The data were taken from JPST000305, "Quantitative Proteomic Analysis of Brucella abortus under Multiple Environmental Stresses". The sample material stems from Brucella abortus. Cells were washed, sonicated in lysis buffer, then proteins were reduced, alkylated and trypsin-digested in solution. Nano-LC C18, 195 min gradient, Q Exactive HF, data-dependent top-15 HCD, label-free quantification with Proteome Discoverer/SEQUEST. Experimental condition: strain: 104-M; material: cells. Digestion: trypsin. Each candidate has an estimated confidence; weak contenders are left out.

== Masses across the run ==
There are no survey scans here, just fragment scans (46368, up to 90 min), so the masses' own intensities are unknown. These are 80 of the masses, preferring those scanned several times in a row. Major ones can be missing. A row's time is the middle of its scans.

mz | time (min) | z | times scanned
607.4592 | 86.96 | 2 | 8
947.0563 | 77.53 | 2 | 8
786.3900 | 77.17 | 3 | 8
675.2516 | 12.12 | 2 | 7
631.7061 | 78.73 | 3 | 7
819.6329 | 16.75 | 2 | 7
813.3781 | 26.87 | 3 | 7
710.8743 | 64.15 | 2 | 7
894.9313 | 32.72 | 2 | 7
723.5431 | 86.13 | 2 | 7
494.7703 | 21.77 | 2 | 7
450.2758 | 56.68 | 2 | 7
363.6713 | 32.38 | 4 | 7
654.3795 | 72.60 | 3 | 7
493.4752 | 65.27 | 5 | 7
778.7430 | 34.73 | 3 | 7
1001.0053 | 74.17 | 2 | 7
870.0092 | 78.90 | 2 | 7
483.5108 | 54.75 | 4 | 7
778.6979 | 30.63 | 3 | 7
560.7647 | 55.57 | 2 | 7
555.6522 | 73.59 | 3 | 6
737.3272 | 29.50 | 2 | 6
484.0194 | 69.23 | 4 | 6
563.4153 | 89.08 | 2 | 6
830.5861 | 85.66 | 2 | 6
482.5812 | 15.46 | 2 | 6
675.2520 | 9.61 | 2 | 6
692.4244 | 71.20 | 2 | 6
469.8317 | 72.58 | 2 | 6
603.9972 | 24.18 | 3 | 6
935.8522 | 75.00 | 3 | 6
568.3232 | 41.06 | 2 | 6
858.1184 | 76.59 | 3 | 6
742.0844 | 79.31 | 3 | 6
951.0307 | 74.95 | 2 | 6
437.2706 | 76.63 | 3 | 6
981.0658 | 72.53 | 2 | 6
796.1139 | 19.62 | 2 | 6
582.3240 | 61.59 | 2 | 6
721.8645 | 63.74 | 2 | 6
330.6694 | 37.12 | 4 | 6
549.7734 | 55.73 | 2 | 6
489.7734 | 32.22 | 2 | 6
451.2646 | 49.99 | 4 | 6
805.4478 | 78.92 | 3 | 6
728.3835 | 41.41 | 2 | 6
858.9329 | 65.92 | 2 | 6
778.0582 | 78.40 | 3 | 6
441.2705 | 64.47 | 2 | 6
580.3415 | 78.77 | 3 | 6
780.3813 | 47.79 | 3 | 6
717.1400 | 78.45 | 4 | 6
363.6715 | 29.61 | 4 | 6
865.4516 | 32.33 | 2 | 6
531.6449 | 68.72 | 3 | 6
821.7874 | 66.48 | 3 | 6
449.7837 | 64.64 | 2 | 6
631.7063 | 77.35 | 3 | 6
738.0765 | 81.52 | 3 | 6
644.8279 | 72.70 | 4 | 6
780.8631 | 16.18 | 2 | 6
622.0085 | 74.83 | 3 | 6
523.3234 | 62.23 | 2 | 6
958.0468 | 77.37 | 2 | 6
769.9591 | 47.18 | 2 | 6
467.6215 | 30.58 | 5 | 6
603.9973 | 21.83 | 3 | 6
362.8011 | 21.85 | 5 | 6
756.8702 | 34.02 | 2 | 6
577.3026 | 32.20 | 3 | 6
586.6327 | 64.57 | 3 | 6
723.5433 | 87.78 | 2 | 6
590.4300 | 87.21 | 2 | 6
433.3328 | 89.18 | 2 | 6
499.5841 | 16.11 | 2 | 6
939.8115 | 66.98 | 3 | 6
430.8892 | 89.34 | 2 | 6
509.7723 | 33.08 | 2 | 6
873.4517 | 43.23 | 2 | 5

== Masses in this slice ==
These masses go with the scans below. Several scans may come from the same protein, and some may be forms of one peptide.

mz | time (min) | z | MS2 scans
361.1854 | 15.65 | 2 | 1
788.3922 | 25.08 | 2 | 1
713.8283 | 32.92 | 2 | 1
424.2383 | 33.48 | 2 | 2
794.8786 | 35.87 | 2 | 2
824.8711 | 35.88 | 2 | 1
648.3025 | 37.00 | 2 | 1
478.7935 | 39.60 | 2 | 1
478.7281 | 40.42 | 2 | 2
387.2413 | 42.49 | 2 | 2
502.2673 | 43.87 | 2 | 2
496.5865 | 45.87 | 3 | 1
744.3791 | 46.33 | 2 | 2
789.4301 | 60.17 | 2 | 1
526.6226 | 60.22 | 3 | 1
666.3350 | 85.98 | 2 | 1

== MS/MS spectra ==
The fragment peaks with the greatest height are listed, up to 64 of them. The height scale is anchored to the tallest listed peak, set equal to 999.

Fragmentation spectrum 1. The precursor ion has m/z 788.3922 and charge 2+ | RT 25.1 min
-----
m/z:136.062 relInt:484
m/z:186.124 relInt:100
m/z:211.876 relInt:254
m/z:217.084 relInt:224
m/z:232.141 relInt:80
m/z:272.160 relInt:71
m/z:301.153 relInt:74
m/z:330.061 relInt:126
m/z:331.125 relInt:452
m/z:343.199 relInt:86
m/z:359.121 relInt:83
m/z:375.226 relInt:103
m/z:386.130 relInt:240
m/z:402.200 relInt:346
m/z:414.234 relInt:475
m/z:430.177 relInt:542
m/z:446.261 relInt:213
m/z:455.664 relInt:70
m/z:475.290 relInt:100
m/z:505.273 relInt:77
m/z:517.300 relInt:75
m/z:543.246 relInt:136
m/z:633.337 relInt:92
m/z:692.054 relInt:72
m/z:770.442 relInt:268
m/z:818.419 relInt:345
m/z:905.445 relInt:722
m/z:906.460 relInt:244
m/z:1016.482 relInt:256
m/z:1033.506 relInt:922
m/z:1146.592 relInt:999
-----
Best candidate: SENVIQSGQQSSVGR - 99%
Annotated peaks: 217.084 b2; 232.141 y2; 331.125 b3; 402.200 int QSSV; 505.273 y5; 633.337 y6; 818.419 y8; 905.445 y9; 1016.482 y10-NH3; 1033.506 y10; 1146.592 y11

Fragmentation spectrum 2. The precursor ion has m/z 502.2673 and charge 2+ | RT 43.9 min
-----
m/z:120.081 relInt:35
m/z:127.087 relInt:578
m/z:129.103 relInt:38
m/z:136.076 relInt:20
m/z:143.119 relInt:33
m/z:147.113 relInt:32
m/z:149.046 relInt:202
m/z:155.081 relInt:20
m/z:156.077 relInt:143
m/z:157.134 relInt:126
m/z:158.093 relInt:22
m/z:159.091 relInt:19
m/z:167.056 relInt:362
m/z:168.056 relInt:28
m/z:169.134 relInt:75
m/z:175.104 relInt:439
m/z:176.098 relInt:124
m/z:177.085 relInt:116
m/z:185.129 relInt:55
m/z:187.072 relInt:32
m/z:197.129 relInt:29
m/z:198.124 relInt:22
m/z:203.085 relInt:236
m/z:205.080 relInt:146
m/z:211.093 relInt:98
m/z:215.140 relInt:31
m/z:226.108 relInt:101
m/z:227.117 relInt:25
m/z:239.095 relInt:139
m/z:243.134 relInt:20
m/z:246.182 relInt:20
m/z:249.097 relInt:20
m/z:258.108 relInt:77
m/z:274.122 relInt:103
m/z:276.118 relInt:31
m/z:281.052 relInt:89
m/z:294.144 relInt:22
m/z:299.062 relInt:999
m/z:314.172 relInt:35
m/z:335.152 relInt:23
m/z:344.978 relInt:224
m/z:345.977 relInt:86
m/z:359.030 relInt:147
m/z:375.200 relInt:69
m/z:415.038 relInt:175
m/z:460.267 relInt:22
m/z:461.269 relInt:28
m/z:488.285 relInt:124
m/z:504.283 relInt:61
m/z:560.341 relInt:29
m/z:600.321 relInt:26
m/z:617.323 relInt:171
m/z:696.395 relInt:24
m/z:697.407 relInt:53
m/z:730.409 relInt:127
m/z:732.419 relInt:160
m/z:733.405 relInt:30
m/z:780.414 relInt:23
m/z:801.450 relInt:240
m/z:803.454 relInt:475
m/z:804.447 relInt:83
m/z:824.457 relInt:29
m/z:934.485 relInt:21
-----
Best candidate: AMALELAER - 99%
Annotated peaks: 158.093 y1-NH3; 203.085 b2; 274.122 b3; 375.200 y3; 488.285 y4; 617.323 y5; 730.409 y6; 801.450 y7

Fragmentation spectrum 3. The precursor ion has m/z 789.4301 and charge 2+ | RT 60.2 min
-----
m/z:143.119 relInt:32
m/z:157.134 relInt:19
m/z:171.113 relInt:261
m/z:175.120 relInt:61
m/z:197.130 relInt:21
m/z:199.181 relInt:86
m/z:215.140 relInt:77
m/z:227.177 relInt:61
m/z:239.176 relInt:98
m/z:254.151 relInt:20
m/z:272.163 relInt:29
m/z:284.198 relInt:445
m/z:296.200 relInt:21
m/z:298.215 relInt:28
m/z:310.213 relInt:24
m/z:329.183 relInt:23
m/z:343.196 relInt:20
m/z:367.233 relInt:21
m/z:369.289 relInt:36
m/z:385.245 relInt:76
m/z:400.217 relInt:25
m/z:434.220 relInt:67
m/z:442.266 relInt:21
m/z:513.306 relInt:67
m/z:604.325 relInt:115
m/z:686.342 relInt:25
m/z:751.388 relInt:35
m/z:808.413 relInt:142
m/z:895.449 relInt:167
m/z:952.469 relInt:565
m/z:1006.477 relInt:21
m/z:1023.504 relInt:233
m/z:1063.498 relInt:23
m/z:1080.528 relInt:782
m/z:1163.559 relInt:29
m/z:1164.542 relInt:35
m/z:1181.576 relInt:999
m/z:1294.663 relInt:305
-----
Best candidate: VAIITGAGSGFGLGMAR - 99%
Annotated peaks: 143.119 a2; 171.113 b2; 175.120 y1; 197.130 int IT-H2O; 199.181 int II-CO; 215.140 int IT; 227.177 int II; 254.151 int ITG-H2O; 272.163 int ITG; 284.198 b3; 298.215 int AII; 343.196 int ITGA; 385.245 int IITG; 434.220 y4; 604.325 y6; 751.388 y7; 808.413 y8; 895.449 y9; 952.469 y10; 1006.477 y11-NH3; 1023.504 y11; 1063.498 y12-NH3; 1080.528 y12; 1163.559 y13-H2O; 1164.542 y13-NH3; 1181.576 y13; 1294.663 y14

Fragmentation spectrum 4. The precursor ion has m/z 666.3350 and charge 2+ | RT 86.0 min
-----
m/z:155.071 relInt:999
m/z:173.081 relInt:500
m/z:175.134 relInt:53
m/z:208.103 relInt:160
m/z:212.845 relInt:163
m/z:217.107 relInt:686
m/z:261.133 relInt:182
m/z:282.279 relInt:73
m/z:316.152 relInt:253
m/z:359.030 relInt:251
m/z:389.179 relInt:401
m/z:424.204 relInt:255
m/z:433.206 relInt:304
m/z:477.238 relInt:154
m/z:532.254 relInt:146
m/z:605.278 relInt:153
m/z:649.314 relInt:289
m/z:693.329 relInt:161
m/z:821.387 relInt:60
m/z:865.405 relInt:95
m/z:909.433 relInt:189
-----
Best candidate: none found

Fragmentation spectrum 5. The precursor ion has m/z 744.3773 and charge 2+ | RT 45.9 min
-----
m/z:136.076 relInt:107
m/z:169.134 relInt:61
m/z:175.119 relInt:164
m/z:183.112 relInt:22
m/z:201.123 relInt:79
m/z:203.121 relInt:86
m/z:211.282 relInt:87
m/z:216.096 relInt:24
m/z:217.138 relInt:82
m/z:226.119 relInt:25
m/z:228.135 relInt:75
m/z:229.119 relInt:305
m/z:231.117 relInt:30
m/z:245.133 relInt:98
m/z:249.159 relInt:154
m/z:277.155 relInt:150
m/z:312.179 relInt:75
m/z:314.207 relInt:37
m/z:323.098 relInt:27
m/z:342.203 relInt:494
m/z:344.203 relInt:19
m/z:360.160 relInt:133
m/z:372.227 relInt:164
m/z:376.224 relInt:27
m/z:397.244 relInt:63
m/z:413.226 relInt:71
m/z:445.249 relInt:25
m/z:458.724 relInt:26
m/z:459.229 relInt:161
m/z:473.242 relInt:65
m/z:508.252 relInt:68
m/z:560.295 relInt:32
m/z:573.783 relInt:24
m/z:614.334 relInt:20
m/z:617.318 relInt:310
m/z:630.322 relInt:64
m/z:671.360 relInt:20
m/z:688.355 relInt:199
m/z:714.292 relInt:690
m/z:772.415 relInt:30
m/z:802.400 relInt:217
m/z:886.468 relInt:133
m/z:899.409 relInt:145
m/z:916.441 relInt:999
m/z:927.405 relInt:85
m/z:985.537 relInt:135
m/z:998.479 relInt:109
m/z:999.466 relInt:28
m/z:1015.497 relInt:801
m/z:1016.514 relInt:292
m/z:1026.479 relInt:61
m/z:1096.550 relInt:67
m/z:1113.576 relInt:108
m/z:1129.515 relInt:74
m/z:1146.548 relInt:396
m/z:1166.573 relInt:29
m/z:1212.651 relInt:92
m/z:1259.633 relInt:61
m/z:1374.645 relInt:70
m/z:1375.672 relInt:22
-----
Best candidate: IDIMVNNAGFTHR - 99%
Annotated peaks: 175.119 y1; 201.123 a2; 203.121 int MV-CO; 217.138 int IM-CO; 229.119 b2; 231.117 int MV; 245.133 int IM; 312.179 y2; 314.207 a3; 342.203 b3; 344.203 int IMV; 360.160 int DIM; 413.226 y3; 445.249 a4; 458.724 y8^2; 459.229 int DIMV; 473.242 b4; 508.252 y9^2; 560.295 y4; 573.783 y10^2; 617.318 y5; 630.322 y11^2; 688.355 y6; 802.400 y7; 899.409 y8-NH3; 916.441 y8; 998.479 y9-NH3; 1015.497 y9; 1129.515 y10-NH3; 1146.548 y10; 1259.633 y11
Another precursor seems to contribute: LYVQVNTGLEPQK, 2+, precursor 744.91. Ions: 277.155 b2; 372.227 y3; 376.224 b3; 886.468 y8; 985.537 y9

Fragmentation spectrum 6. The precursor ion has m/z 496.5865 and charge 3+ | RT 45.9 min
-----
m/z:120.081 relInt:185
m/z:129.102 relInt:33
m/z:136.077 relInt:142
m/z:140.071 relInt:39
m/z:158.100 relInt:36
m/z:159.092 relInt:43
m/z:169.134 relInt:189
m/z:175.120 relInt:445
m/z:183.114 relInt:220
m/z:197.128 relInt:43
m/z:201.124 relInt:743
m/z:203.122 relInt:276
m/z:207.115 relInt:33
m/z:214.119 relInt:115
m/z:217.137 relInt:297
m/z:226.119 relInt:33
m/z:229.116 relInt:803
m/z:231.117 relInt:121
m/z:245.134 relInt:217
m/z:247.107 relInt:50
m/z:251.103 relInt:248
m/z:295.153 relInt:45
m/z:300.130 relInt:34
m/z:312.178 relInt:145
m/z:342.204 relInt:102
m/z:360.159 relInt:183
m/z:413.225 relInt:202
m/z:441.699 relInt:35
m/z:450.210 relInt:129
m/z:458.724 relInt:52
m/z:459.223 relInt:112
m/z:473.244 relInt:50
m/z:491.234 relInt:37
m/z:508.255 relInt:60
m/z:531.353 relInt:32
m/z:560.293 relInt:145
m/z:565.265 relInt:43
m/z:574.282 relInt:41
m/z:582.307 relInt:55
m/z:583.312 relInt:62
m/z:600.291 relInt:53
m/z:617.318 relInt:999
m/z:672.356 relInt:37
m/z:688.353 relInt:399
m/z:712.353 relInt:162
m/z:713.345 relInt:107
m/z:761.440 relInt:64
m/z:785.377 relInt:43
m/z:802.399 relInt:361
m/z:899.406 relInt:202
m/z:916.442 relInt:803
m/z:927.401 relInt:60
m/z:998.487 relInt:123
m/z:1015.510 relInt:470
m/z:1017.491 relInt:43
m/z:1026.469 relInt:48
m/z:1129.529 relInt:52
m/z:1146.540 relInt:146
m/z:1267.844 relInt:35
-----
The same neutral mass as scan 5, at another charge and at about the same time. The peaks in common include that scan's y5, y6, y7, y8, y8^2, y9, y9^2 and y10.
Best candidate: IDIMVNNAGFTHR - 99%
Annotated peaks: 120.081 immonium F; 175.120 y1; 201.124 a2; 203.122 int MV-CO; 207.115 y3^2; 214.119 int VN; 217.137 int IM-CO; 229.116 b2; 231.117 int MV; 245.134 int IM; 295.153 y2-NH3; 300.130 int NNA; 312.178 y2; 342.204 b3; 360.159 int DIM; 413.225 y3; 450.210 y8-NH3^2; 458.724 y8^2; 473.244 b4; 508.255 y9^2; 560.293 y4; 565.265 y10-NH3^2; 600.291 y5-NH3; 617.318 y5; 688.353 y6; 785.377 y7-NH3; 802.399 y7; 899.406 y8-NH3; 916.442 y8; 998.487 y9-NH3; 1015.510 y9; 1129.529 y10-NH3; 1146.540 y10

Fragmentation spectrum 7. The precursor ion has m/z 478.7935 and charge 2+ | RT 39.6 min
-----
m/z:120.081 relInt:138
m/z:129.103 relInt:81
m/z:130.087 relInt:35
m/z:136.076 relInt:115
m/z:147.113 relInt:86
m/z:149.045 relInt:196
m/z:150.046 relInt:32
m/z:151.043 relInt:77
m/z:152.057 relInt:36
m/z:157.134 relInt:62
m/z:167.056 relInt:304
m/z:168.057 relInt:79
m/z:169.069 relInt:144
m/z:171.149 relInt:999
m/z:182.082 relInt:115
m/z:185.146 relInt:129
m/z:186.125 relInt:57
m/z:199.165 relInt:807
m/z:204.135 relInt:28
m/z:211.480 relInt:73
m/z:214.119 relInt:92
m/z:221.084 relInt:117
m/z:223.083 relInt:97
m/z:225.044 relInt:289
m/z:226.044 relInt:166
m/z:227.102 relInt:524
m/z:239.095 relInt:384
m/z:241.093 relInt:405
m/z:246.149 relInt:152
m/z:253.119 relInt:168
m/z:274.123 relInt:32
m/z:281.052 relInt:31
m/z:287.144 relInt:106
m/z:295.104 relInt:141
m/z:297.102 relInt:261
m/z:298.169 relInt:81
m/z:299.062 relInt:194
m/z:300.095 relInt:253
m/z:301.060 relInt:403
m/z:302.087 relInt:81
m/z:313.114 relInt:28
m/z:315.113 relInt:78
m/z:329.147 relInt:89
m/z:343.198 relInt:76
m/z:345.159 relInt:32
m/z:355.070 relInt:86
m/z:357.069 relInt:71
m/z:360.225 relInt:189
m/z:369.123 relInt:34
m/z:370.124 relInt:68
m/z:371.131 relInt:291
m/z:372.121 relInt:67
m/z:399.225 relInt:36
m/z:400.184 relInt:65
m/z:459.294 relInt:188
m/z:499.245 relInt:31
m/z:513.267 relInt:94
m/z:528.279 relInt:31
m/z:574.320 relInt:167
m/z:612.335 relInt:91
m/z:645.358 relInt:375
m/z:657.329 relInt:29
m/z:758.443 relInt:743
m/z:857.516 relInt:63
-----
Best candidate: VVLADVNVK - 99%
Annotated peaks: 129.103 y1-H2O; 130.087 y1-NH3; 147.113 y1; 171.149 a2; 329.147 int DVN; 343.198 y3-NH3; 360.225 y3; 399.225 int VLAD; 400.184 int ADVN; 459.294 y4; 574.320 y5; 645.358 y6; 758.443 y7; 857.516 y8

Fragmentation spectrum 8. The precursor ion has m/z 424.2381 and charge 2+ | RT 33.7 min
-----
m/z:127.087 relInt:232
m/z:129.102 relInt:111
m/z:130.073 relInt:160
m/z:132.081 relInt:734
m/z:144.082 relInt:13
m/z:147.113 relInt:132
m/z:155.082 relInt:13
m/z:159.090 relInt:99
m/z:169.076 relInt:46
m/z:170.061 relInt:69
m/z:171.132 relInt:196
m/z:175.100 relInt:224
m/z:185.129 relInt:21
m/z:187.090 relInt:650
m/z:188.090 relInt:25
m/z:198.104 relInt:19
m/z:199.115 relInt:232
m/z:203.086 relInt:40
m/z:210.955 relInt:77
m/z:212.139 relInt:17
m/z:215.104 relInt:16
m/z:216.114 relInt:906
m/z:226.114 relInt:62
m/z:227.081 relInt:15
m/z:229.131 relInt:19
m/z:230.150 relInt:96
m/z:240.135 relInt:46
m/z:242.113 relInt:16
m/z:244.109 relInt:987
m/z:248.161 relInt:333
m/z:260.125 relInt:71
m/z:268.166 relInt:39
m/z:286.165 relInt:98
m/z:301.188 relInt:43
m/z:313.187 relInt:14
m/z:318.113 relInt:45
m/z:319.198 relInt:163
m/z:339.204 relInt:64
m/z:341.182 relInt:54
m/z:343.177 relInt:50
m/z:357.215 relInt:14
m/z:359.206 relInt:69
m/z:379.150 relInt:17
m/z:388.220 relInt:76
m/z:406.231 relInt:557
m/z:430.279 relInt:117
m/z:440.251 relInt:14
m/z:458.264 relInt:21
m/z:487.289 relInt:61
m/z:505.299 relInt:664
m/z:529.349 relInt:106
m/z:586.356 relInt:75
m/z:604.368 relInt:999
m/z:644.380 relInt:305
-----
Best candidate: GWVVSATK - 99%
Annotated peaks: 129.102 y1-H2O; 147.113 y1; 159.090 immonium W; 216.114 a2; 230.150 y2-H2O; 242.113 int SAT-H2O; 244.109 b2; 248.161 y2; 260.125 int SAT; 301.188 y3-H2O; 319.198 y3; 343.177 b3; 357.215 int VVSA; 388.220 y4-H2O; 406.231 y4; 487.289 y5-H2O; 505.299 y5; 586.356 y6-H2O; 604.368 y6

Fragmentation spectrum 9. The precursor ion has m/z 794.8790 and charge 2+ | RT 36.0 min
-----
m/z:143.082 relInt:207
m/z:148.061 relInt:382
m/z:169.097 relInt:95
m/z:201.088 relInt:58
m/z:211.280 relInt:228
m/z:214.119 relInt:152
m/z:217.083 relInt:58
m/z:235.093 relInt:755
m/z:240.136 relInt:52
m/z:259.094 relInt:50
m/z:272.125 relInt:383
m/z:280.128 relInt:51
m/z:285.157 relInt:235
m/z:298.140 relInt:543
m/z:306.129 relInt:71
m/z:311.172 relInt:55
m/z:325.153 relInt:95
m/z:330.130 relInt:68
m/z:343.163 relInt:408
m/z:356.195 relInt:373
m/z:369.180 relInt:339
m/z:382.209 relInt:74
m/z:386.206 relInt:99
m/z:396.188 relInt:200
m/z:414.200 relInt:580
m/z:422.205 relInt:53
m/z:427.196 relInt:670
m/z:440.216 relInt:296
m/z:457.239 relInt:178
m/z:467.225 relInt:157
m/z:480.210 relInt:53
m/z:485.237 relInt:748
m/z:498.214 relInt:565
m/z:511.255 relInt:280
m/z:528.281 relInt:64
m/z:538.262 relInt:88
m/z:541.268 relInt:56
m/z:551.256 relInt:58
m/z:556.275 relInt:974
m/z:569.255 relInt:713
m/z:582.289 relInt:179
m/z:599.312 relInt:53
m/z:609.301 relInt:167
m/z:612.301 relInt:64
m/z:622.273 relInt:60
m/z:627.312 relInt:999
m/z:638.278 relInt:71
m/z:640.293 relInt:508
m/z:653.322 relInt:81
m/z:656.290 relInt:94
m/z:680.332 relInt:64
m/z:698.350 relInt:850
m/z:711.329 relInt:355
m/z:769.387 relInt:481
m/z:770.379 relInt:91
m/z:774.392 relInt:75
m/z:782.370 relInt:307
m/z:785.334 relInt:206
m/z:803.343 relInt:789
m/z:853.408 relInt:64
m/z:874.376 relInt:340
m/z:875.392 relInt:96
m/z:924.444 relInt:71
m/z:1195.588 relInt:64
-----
Best candidate: none found

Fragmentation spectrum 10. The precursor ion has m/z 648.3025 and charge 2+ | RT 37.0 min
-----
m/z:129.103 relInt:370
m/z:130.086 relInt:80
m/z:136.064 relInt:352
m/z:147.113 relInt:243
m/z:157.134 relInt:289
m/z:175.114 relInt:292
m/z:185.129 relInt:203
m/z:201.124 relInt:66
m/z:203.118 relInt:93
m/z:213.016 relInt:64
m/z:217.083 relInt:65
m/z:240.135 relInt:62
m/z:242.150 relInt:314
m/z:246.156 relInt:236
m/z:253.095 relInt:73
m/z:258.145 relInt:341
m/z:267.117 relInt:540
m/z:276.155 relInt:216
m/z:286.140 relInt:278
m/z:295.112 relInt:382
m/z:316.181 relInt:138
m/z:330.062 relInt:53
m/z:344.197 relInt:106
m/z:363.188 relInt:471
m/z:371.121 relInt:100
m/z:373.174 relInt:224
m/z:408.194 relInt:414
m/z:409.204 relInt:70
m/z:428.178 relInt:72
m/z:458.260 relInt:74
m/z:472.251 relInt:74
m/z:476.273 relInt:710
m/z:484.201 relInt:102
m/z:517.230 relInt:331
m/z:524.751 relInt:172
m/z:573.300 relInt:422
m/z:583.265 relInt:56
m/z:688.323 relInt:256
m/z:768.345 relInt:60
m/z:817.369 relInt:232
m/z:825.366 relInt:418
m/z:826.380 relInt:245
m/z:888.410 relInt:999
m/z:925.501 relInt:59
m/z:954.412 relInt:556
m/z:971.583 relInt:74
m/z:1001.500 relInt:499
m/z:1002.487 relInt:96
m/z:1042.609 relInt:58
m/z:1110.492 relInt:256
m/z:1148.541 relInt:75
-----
Best candidate: M[+15.9949]FLAEDTPEAR - 99%
Annotated peaks: 246.156 y2; 267.117 a2; 295.112 b2; 344.197 b3-CH4SO; 408.194 b3; 472.251 y4; 573.300 y5; 688.323 y6; 817.369 y7; 888.410 y8; 1001.500 y9; 1148.541 y10
Another precursor seems to contribute: ALGVEGGQMNYR, 2+, precursor 647.82. Ions: 185.129 b2; 242.150 b3; 583.265 y4; 768.345 y6; 825.366 y7; 954.412 y8

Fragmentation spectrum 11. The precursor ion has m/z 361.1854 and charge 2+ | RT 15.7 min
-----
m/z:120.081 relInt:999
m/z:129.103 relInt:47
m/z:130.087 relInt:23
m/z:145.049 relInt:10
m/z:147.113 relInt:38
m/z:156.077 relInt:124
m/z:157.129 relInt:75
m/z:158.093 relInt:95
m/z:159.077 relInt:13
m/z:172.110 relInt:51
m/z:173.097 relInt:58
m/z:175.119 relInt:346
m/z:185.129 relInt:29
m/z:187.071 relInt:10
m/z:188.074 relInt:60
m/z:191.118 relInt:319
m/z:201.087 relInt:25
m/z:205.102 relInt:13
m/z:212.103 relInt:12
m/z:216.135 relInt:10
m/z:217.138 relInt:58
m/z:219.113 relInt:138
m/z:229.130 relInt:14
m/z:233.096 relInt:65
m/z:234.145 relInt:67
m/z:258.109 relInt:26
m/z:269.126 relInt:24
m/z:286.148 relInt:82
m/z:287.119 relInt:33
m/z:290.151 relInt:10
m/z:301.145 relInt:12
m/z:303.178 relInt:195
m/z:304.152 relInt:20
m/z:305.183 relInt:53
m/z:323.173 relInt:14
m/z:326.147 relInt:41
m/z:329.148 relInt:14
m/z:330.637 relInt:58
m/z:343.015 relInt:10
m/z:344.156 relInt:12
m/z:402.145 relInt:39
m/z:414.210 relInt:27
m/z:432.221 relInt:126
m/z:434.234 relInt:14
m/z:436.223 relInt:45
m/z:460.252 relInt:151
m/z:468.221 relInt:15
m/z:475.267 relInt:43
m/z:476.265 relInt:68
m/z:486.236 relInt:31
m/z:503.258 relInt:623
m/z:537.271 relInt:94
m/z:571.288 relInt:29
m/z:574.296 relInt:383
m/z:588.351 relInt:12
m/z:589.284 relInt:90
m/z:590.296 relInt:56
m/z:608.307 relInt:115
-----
Best candidate: FAAEGAR - 99%
Annotated peaks: 120.081 immonium F; 158.093 y1-NH3; 159.077 int EG-CO; 175.119 y1; 187.071 int EG; 191.118 a2; 201.087 int AE; 219.113 b2; 229.130 y2-NH3; 258.109 int AEG; 290.151 b3; 303.178 y3; 329.148 int AAEG; 414.210 y4-H2O; 432.221 y4; 486.236 y5-NH3; 503.258 y5; 574.296 y6

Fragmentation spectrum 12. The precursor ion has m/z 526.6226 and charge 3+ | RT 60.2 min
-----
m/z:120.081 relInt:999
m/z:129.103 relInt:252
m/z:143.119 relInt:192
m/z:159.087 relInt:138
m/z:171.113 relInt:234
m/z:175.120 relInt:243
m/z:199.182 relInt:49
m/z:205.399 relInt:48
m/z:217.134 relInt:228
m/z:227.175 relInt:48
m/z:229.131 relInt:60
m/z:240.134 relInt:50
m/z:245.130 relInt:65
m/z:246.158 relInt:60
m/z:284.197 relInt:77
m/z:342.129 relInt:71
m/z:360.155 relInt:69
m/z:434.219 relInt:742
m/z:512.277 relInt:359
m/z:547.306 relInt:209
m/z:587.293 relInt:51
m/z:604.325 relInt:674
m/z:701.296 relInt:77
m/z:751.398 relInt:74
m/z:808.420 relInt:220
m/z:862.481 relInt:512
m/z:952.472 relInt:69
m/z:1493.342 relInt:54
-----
Same neutral mass as scan 3, in a different charge state and at about the same time. Shared peaks include that scan's b2, b3, y1, y4, y6, y7, y8 and y10.
Best candidate: VAIITGAGSGFGLGMAR - 99%
Annotated peaks: 120.081 immonium F; 143.119 a2; 171.113 b2; 175.120 y1; 199.182 int II-CO; 227.175 int II; 229.131 y2-NH3; 246.158 y2; 284.197 b3; 434.219 y4; 547.306 y5; 587.293 y6-NH3; 604.325 y6; 751.398 y7; 808.420 y8; 952.472 y10

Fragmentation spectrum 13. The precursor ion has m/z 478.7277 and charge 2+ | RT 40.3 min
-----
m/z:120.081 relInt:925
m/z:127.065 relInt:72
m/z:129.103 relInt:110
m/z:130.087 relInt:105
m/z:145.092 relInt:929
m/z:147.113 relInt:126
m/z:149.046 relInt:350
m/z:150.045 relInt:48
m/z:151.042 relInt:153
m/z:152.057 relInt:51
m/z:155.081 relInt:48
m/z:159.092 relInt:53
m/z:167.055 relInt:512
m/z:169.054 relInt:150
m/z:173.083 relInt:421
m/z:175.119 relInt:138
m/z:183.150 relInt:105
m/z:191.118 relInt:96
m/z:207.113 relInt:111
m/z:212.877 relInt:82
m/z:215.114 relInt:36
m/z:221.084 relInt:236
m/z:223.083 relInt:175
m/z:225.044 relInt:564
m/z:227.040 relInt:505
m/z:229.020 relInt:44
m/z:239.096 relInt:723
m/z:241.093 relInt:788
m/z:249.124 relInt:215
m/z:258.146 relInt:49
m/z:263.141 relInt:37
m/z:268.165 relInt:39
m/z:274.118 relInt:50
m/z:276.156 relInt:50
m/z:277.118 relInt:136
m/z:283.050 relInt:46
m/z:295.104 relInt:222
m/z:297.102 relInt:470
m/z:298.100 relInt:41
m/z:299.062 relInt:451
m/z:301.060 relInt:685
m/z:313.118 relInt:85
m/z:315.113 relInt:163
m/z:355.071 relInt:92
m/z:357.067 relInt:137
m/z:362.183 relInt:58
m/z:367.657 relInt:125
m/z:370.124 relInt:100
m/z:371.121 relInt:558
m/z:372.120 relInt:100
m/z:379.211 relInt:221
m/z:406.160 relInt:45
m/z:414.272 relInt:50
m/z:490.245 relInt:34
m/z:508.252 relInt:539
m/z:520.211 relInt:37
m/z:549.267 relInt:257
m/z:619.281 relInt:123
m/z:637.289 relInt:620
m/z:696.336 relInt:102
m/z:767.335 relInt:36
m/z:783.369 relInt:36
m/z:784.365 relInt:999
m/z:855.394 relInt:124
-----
Best candidate: TAFEEFGR - 99%
Annotated peaks: 120.081 immonium F; 155.081 b2-H2O; 175.119 y1; 215.114 y2-NH3; 362.183 y3-NH3; 379.211 y3; 406.160 int FEE; 490.245 y4-H2O; 508.252 y4; 619.281 y5-H2O; 637.289 y5; 767.335 y6-NH3; 784.365 y6; 855.394 y7

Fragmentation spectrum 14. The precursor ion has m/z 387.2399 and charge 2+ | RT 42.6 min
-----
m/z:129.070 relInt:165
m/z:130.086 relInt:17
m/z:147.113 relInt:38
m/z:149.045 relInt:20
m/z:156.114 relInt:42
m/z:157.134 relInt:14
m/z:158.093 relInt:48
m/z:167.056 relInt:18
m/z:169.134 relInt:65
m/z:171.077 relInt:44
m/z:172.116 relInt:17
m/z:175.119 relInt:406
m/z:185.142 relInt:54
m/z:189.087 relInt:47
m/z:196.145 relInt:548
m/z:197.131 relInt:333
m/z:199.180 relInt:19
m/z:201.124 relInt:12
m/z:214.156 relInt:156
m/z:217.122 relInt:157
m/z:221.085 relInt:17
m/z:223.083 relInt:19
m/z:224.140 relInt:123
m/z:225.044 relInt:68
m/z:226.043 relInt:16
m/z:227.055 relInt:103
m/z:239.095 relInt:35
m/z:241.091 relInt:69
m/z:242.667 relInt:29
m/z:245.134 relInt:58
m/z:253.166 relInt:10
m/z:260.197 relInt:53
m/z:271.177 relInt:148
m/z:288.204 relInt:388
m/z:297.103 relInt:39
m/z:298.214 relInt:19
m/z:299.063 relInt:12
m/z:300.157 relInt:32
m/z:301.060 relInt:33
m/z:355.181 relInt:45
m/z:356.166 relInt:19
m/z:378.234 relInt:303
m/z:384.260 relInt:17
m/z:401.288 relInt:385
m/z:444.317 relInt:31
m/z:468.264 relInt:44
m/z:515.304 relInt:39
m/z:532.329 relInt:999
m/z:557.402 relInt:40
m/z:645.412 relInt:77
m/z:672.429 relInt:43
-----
Best candidate: not identified

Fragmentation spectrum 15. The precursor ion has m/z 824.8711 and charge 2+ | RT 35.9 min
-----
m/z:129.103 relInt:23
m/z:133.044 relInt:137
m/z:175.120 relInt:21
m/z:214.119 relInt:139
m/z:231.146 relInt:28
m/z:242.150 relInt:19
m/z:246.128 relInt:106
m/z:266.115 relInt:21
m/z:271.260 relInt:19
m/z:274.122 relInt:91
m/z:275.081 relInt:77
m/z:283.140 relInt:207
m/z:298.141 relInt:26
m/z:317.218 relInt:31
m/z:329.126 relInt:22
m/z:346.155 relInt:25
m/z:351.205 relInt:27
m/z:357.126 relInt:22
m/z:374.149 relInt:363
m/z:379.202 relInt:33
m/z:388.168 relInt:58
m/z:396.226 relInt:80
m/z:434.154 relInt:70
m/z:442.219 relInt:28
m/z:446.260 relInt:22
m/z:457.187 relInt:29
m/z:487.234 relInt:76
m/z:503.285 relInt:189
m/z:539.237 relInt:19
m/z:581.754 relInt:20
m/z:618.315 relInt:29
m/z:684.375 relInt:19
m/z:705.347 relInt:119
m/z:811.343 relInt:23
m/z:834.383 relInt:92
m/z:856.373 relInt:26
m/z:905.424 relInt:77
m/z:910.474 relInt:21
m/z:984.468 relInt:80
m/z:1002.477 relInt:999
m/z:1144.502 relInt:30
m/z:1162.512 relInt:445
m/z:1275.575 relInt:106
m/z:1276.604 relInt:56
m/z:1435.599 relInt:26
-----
Best candidate: VNC[+57.0215]LC[+57.0215]PAESDGEGLK - 99%
Annotated peaks: 129.103 y1-H2O; 133.044 immonium C(cam); 214.119 b2; 246.128 int C[+57.0215]L-CO; 274.122 int C[+57.0215]L; 275.081 int NC[+57.0215]; 298.141 int PAE; 317.218 y3; 329.126 int C[+57.0215]PA; 346.155 a3; 357.126 b3-NH3; 374.149 b3; 388.168 int NC[+57.0215]L; 434.154 int C[+57.0215]LC[+57.0215]; 446.260 y4; 487.234 b4; 503.285 y5; 581.754 y11^2; 618.315 y6; 705.347 y7; 834.383 y8; 905.424 y9; 984.468 y10-H2O; 1002.477 y10; 1144.502 y11-H2O; 1162.512 y11; 1275.575 y12; 1435.599 y13

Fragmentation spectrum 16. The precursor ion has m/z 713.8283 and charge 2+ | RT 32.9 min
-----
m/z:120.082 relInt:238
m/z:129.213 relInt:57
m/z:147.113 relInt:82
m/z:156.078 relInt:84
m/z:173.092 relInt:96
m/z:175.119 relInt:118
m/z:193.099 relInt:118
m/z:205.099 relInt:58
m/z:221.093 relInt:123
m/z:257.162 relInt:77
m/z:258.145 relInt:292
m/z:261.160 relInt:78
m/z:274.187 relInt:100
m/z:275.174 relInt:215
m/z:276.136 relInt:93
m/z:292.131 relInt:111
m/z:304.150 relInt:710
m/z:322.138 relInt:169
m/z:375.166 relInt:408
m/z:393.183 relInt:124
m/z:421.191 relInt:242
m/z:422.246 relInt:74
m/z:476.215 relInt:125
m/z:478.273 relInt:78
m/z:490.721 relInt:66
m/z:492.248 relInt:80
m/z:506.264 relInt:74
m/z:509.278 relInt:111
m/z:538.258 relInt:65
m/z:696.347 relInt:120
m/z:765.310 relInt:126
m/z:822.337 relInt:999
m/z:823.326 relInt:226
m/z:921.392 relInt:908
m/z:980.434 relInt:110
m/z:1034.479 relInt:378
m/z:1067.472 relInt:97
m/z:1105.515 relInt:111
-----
Best candidate: GYTAIVGSSDGDER - 99%
Annotated peaks: 173.092 int TA; 175.119 y1; 193.099 a2; 221.093 b2; 322.138 b3; 375.166 b4-H2O; 393.183 b4; 476.215 y4; 506.264 b5; 765.310 y7; 822.337 y8; 921.392 y9; 1034.479 y10; 1105.515 y11

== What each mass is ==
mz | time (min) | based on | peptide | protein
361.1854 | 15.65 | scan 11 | FAAEGAR | Oxidoreductase, short-chain dehydrogenase/reductase family (Q578Q6)
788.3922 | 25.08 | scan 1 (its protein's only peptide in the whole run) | SENVIQSGQQSSVGR | Xylose transport system permease protein XylH (Q579F3) (rests on one peptide)
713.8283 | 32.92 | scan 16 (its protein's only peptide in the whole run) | GYTAIVGSSDGDER | Alanine catabolic operon transcriptional regulator, hypothetical (Q579E0) (rests on one peptide)
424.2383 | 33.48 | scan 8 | GWVVSATK | Oxidoreductase, short-chain dehydrogenase/reductase family (Q578Q6)
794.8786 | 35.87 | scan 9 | unlabelled | -
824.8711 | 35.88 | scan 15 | VNC[+57.0215]LC[+57.0215]PAESDGEGLK | Oxidoreductase, short-chain dehydrogenase/reductase family (Q578Q6)
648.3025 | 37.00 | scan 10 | M[+15.9949]FLAEDTPEAR | Oxidoreductase, short-chain dehydrogenase/reductase family (Q578Q6)
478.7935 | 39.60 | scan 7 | VVLADVNVK | Oxidoreductase, short-chain dehydrogenase/reductase family (Q578Q6)
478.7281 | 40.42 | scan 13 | TAFEEFGR | Oxidoreductase, short-chain dehydrogenase/reductase family (Q578Q6)
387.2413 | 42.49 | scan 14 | unlabelled | -
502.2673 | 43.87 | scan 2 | AMALELAER | Oxidoreductase, short-chain dehydrogenase/reductase family (Q578Q6)
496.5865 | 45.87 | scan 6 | IDIMVNNAGFTHR | Oxidoreductase, short-chain dehydrogenase/reductase family (Q578Q6)
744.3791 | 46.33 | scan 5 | IDIMVNNAGFTHR | Oxidoreductase, short-chain dehydrogenase/reductase family (Q578Q6)
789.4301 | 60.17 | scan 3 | VAIITGAGSGFGLGMAR | Oxidoreductase, short-chain dehydrogenase/reductase family (Q578Q6)
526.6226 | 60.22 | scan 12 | VAIITGAGSGFGLGMAR | Oxidoreductase, short-chain dehydrogenase/reductase family (Q578Q6)
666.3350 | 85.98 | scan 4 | unlabelled | -

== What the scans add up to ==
- Scans 2, 3, 5, 6, 7, 8, 10, 11, 12, 13 and 15: 9 peptides of Oxidoreductase, short-chain dehydrogenase/reductase family (BruAb2_0455, Q578Q6). These scans cover residues 8-24, 26-41, 73-93, 158-174 and 178-203 of its 249 residues.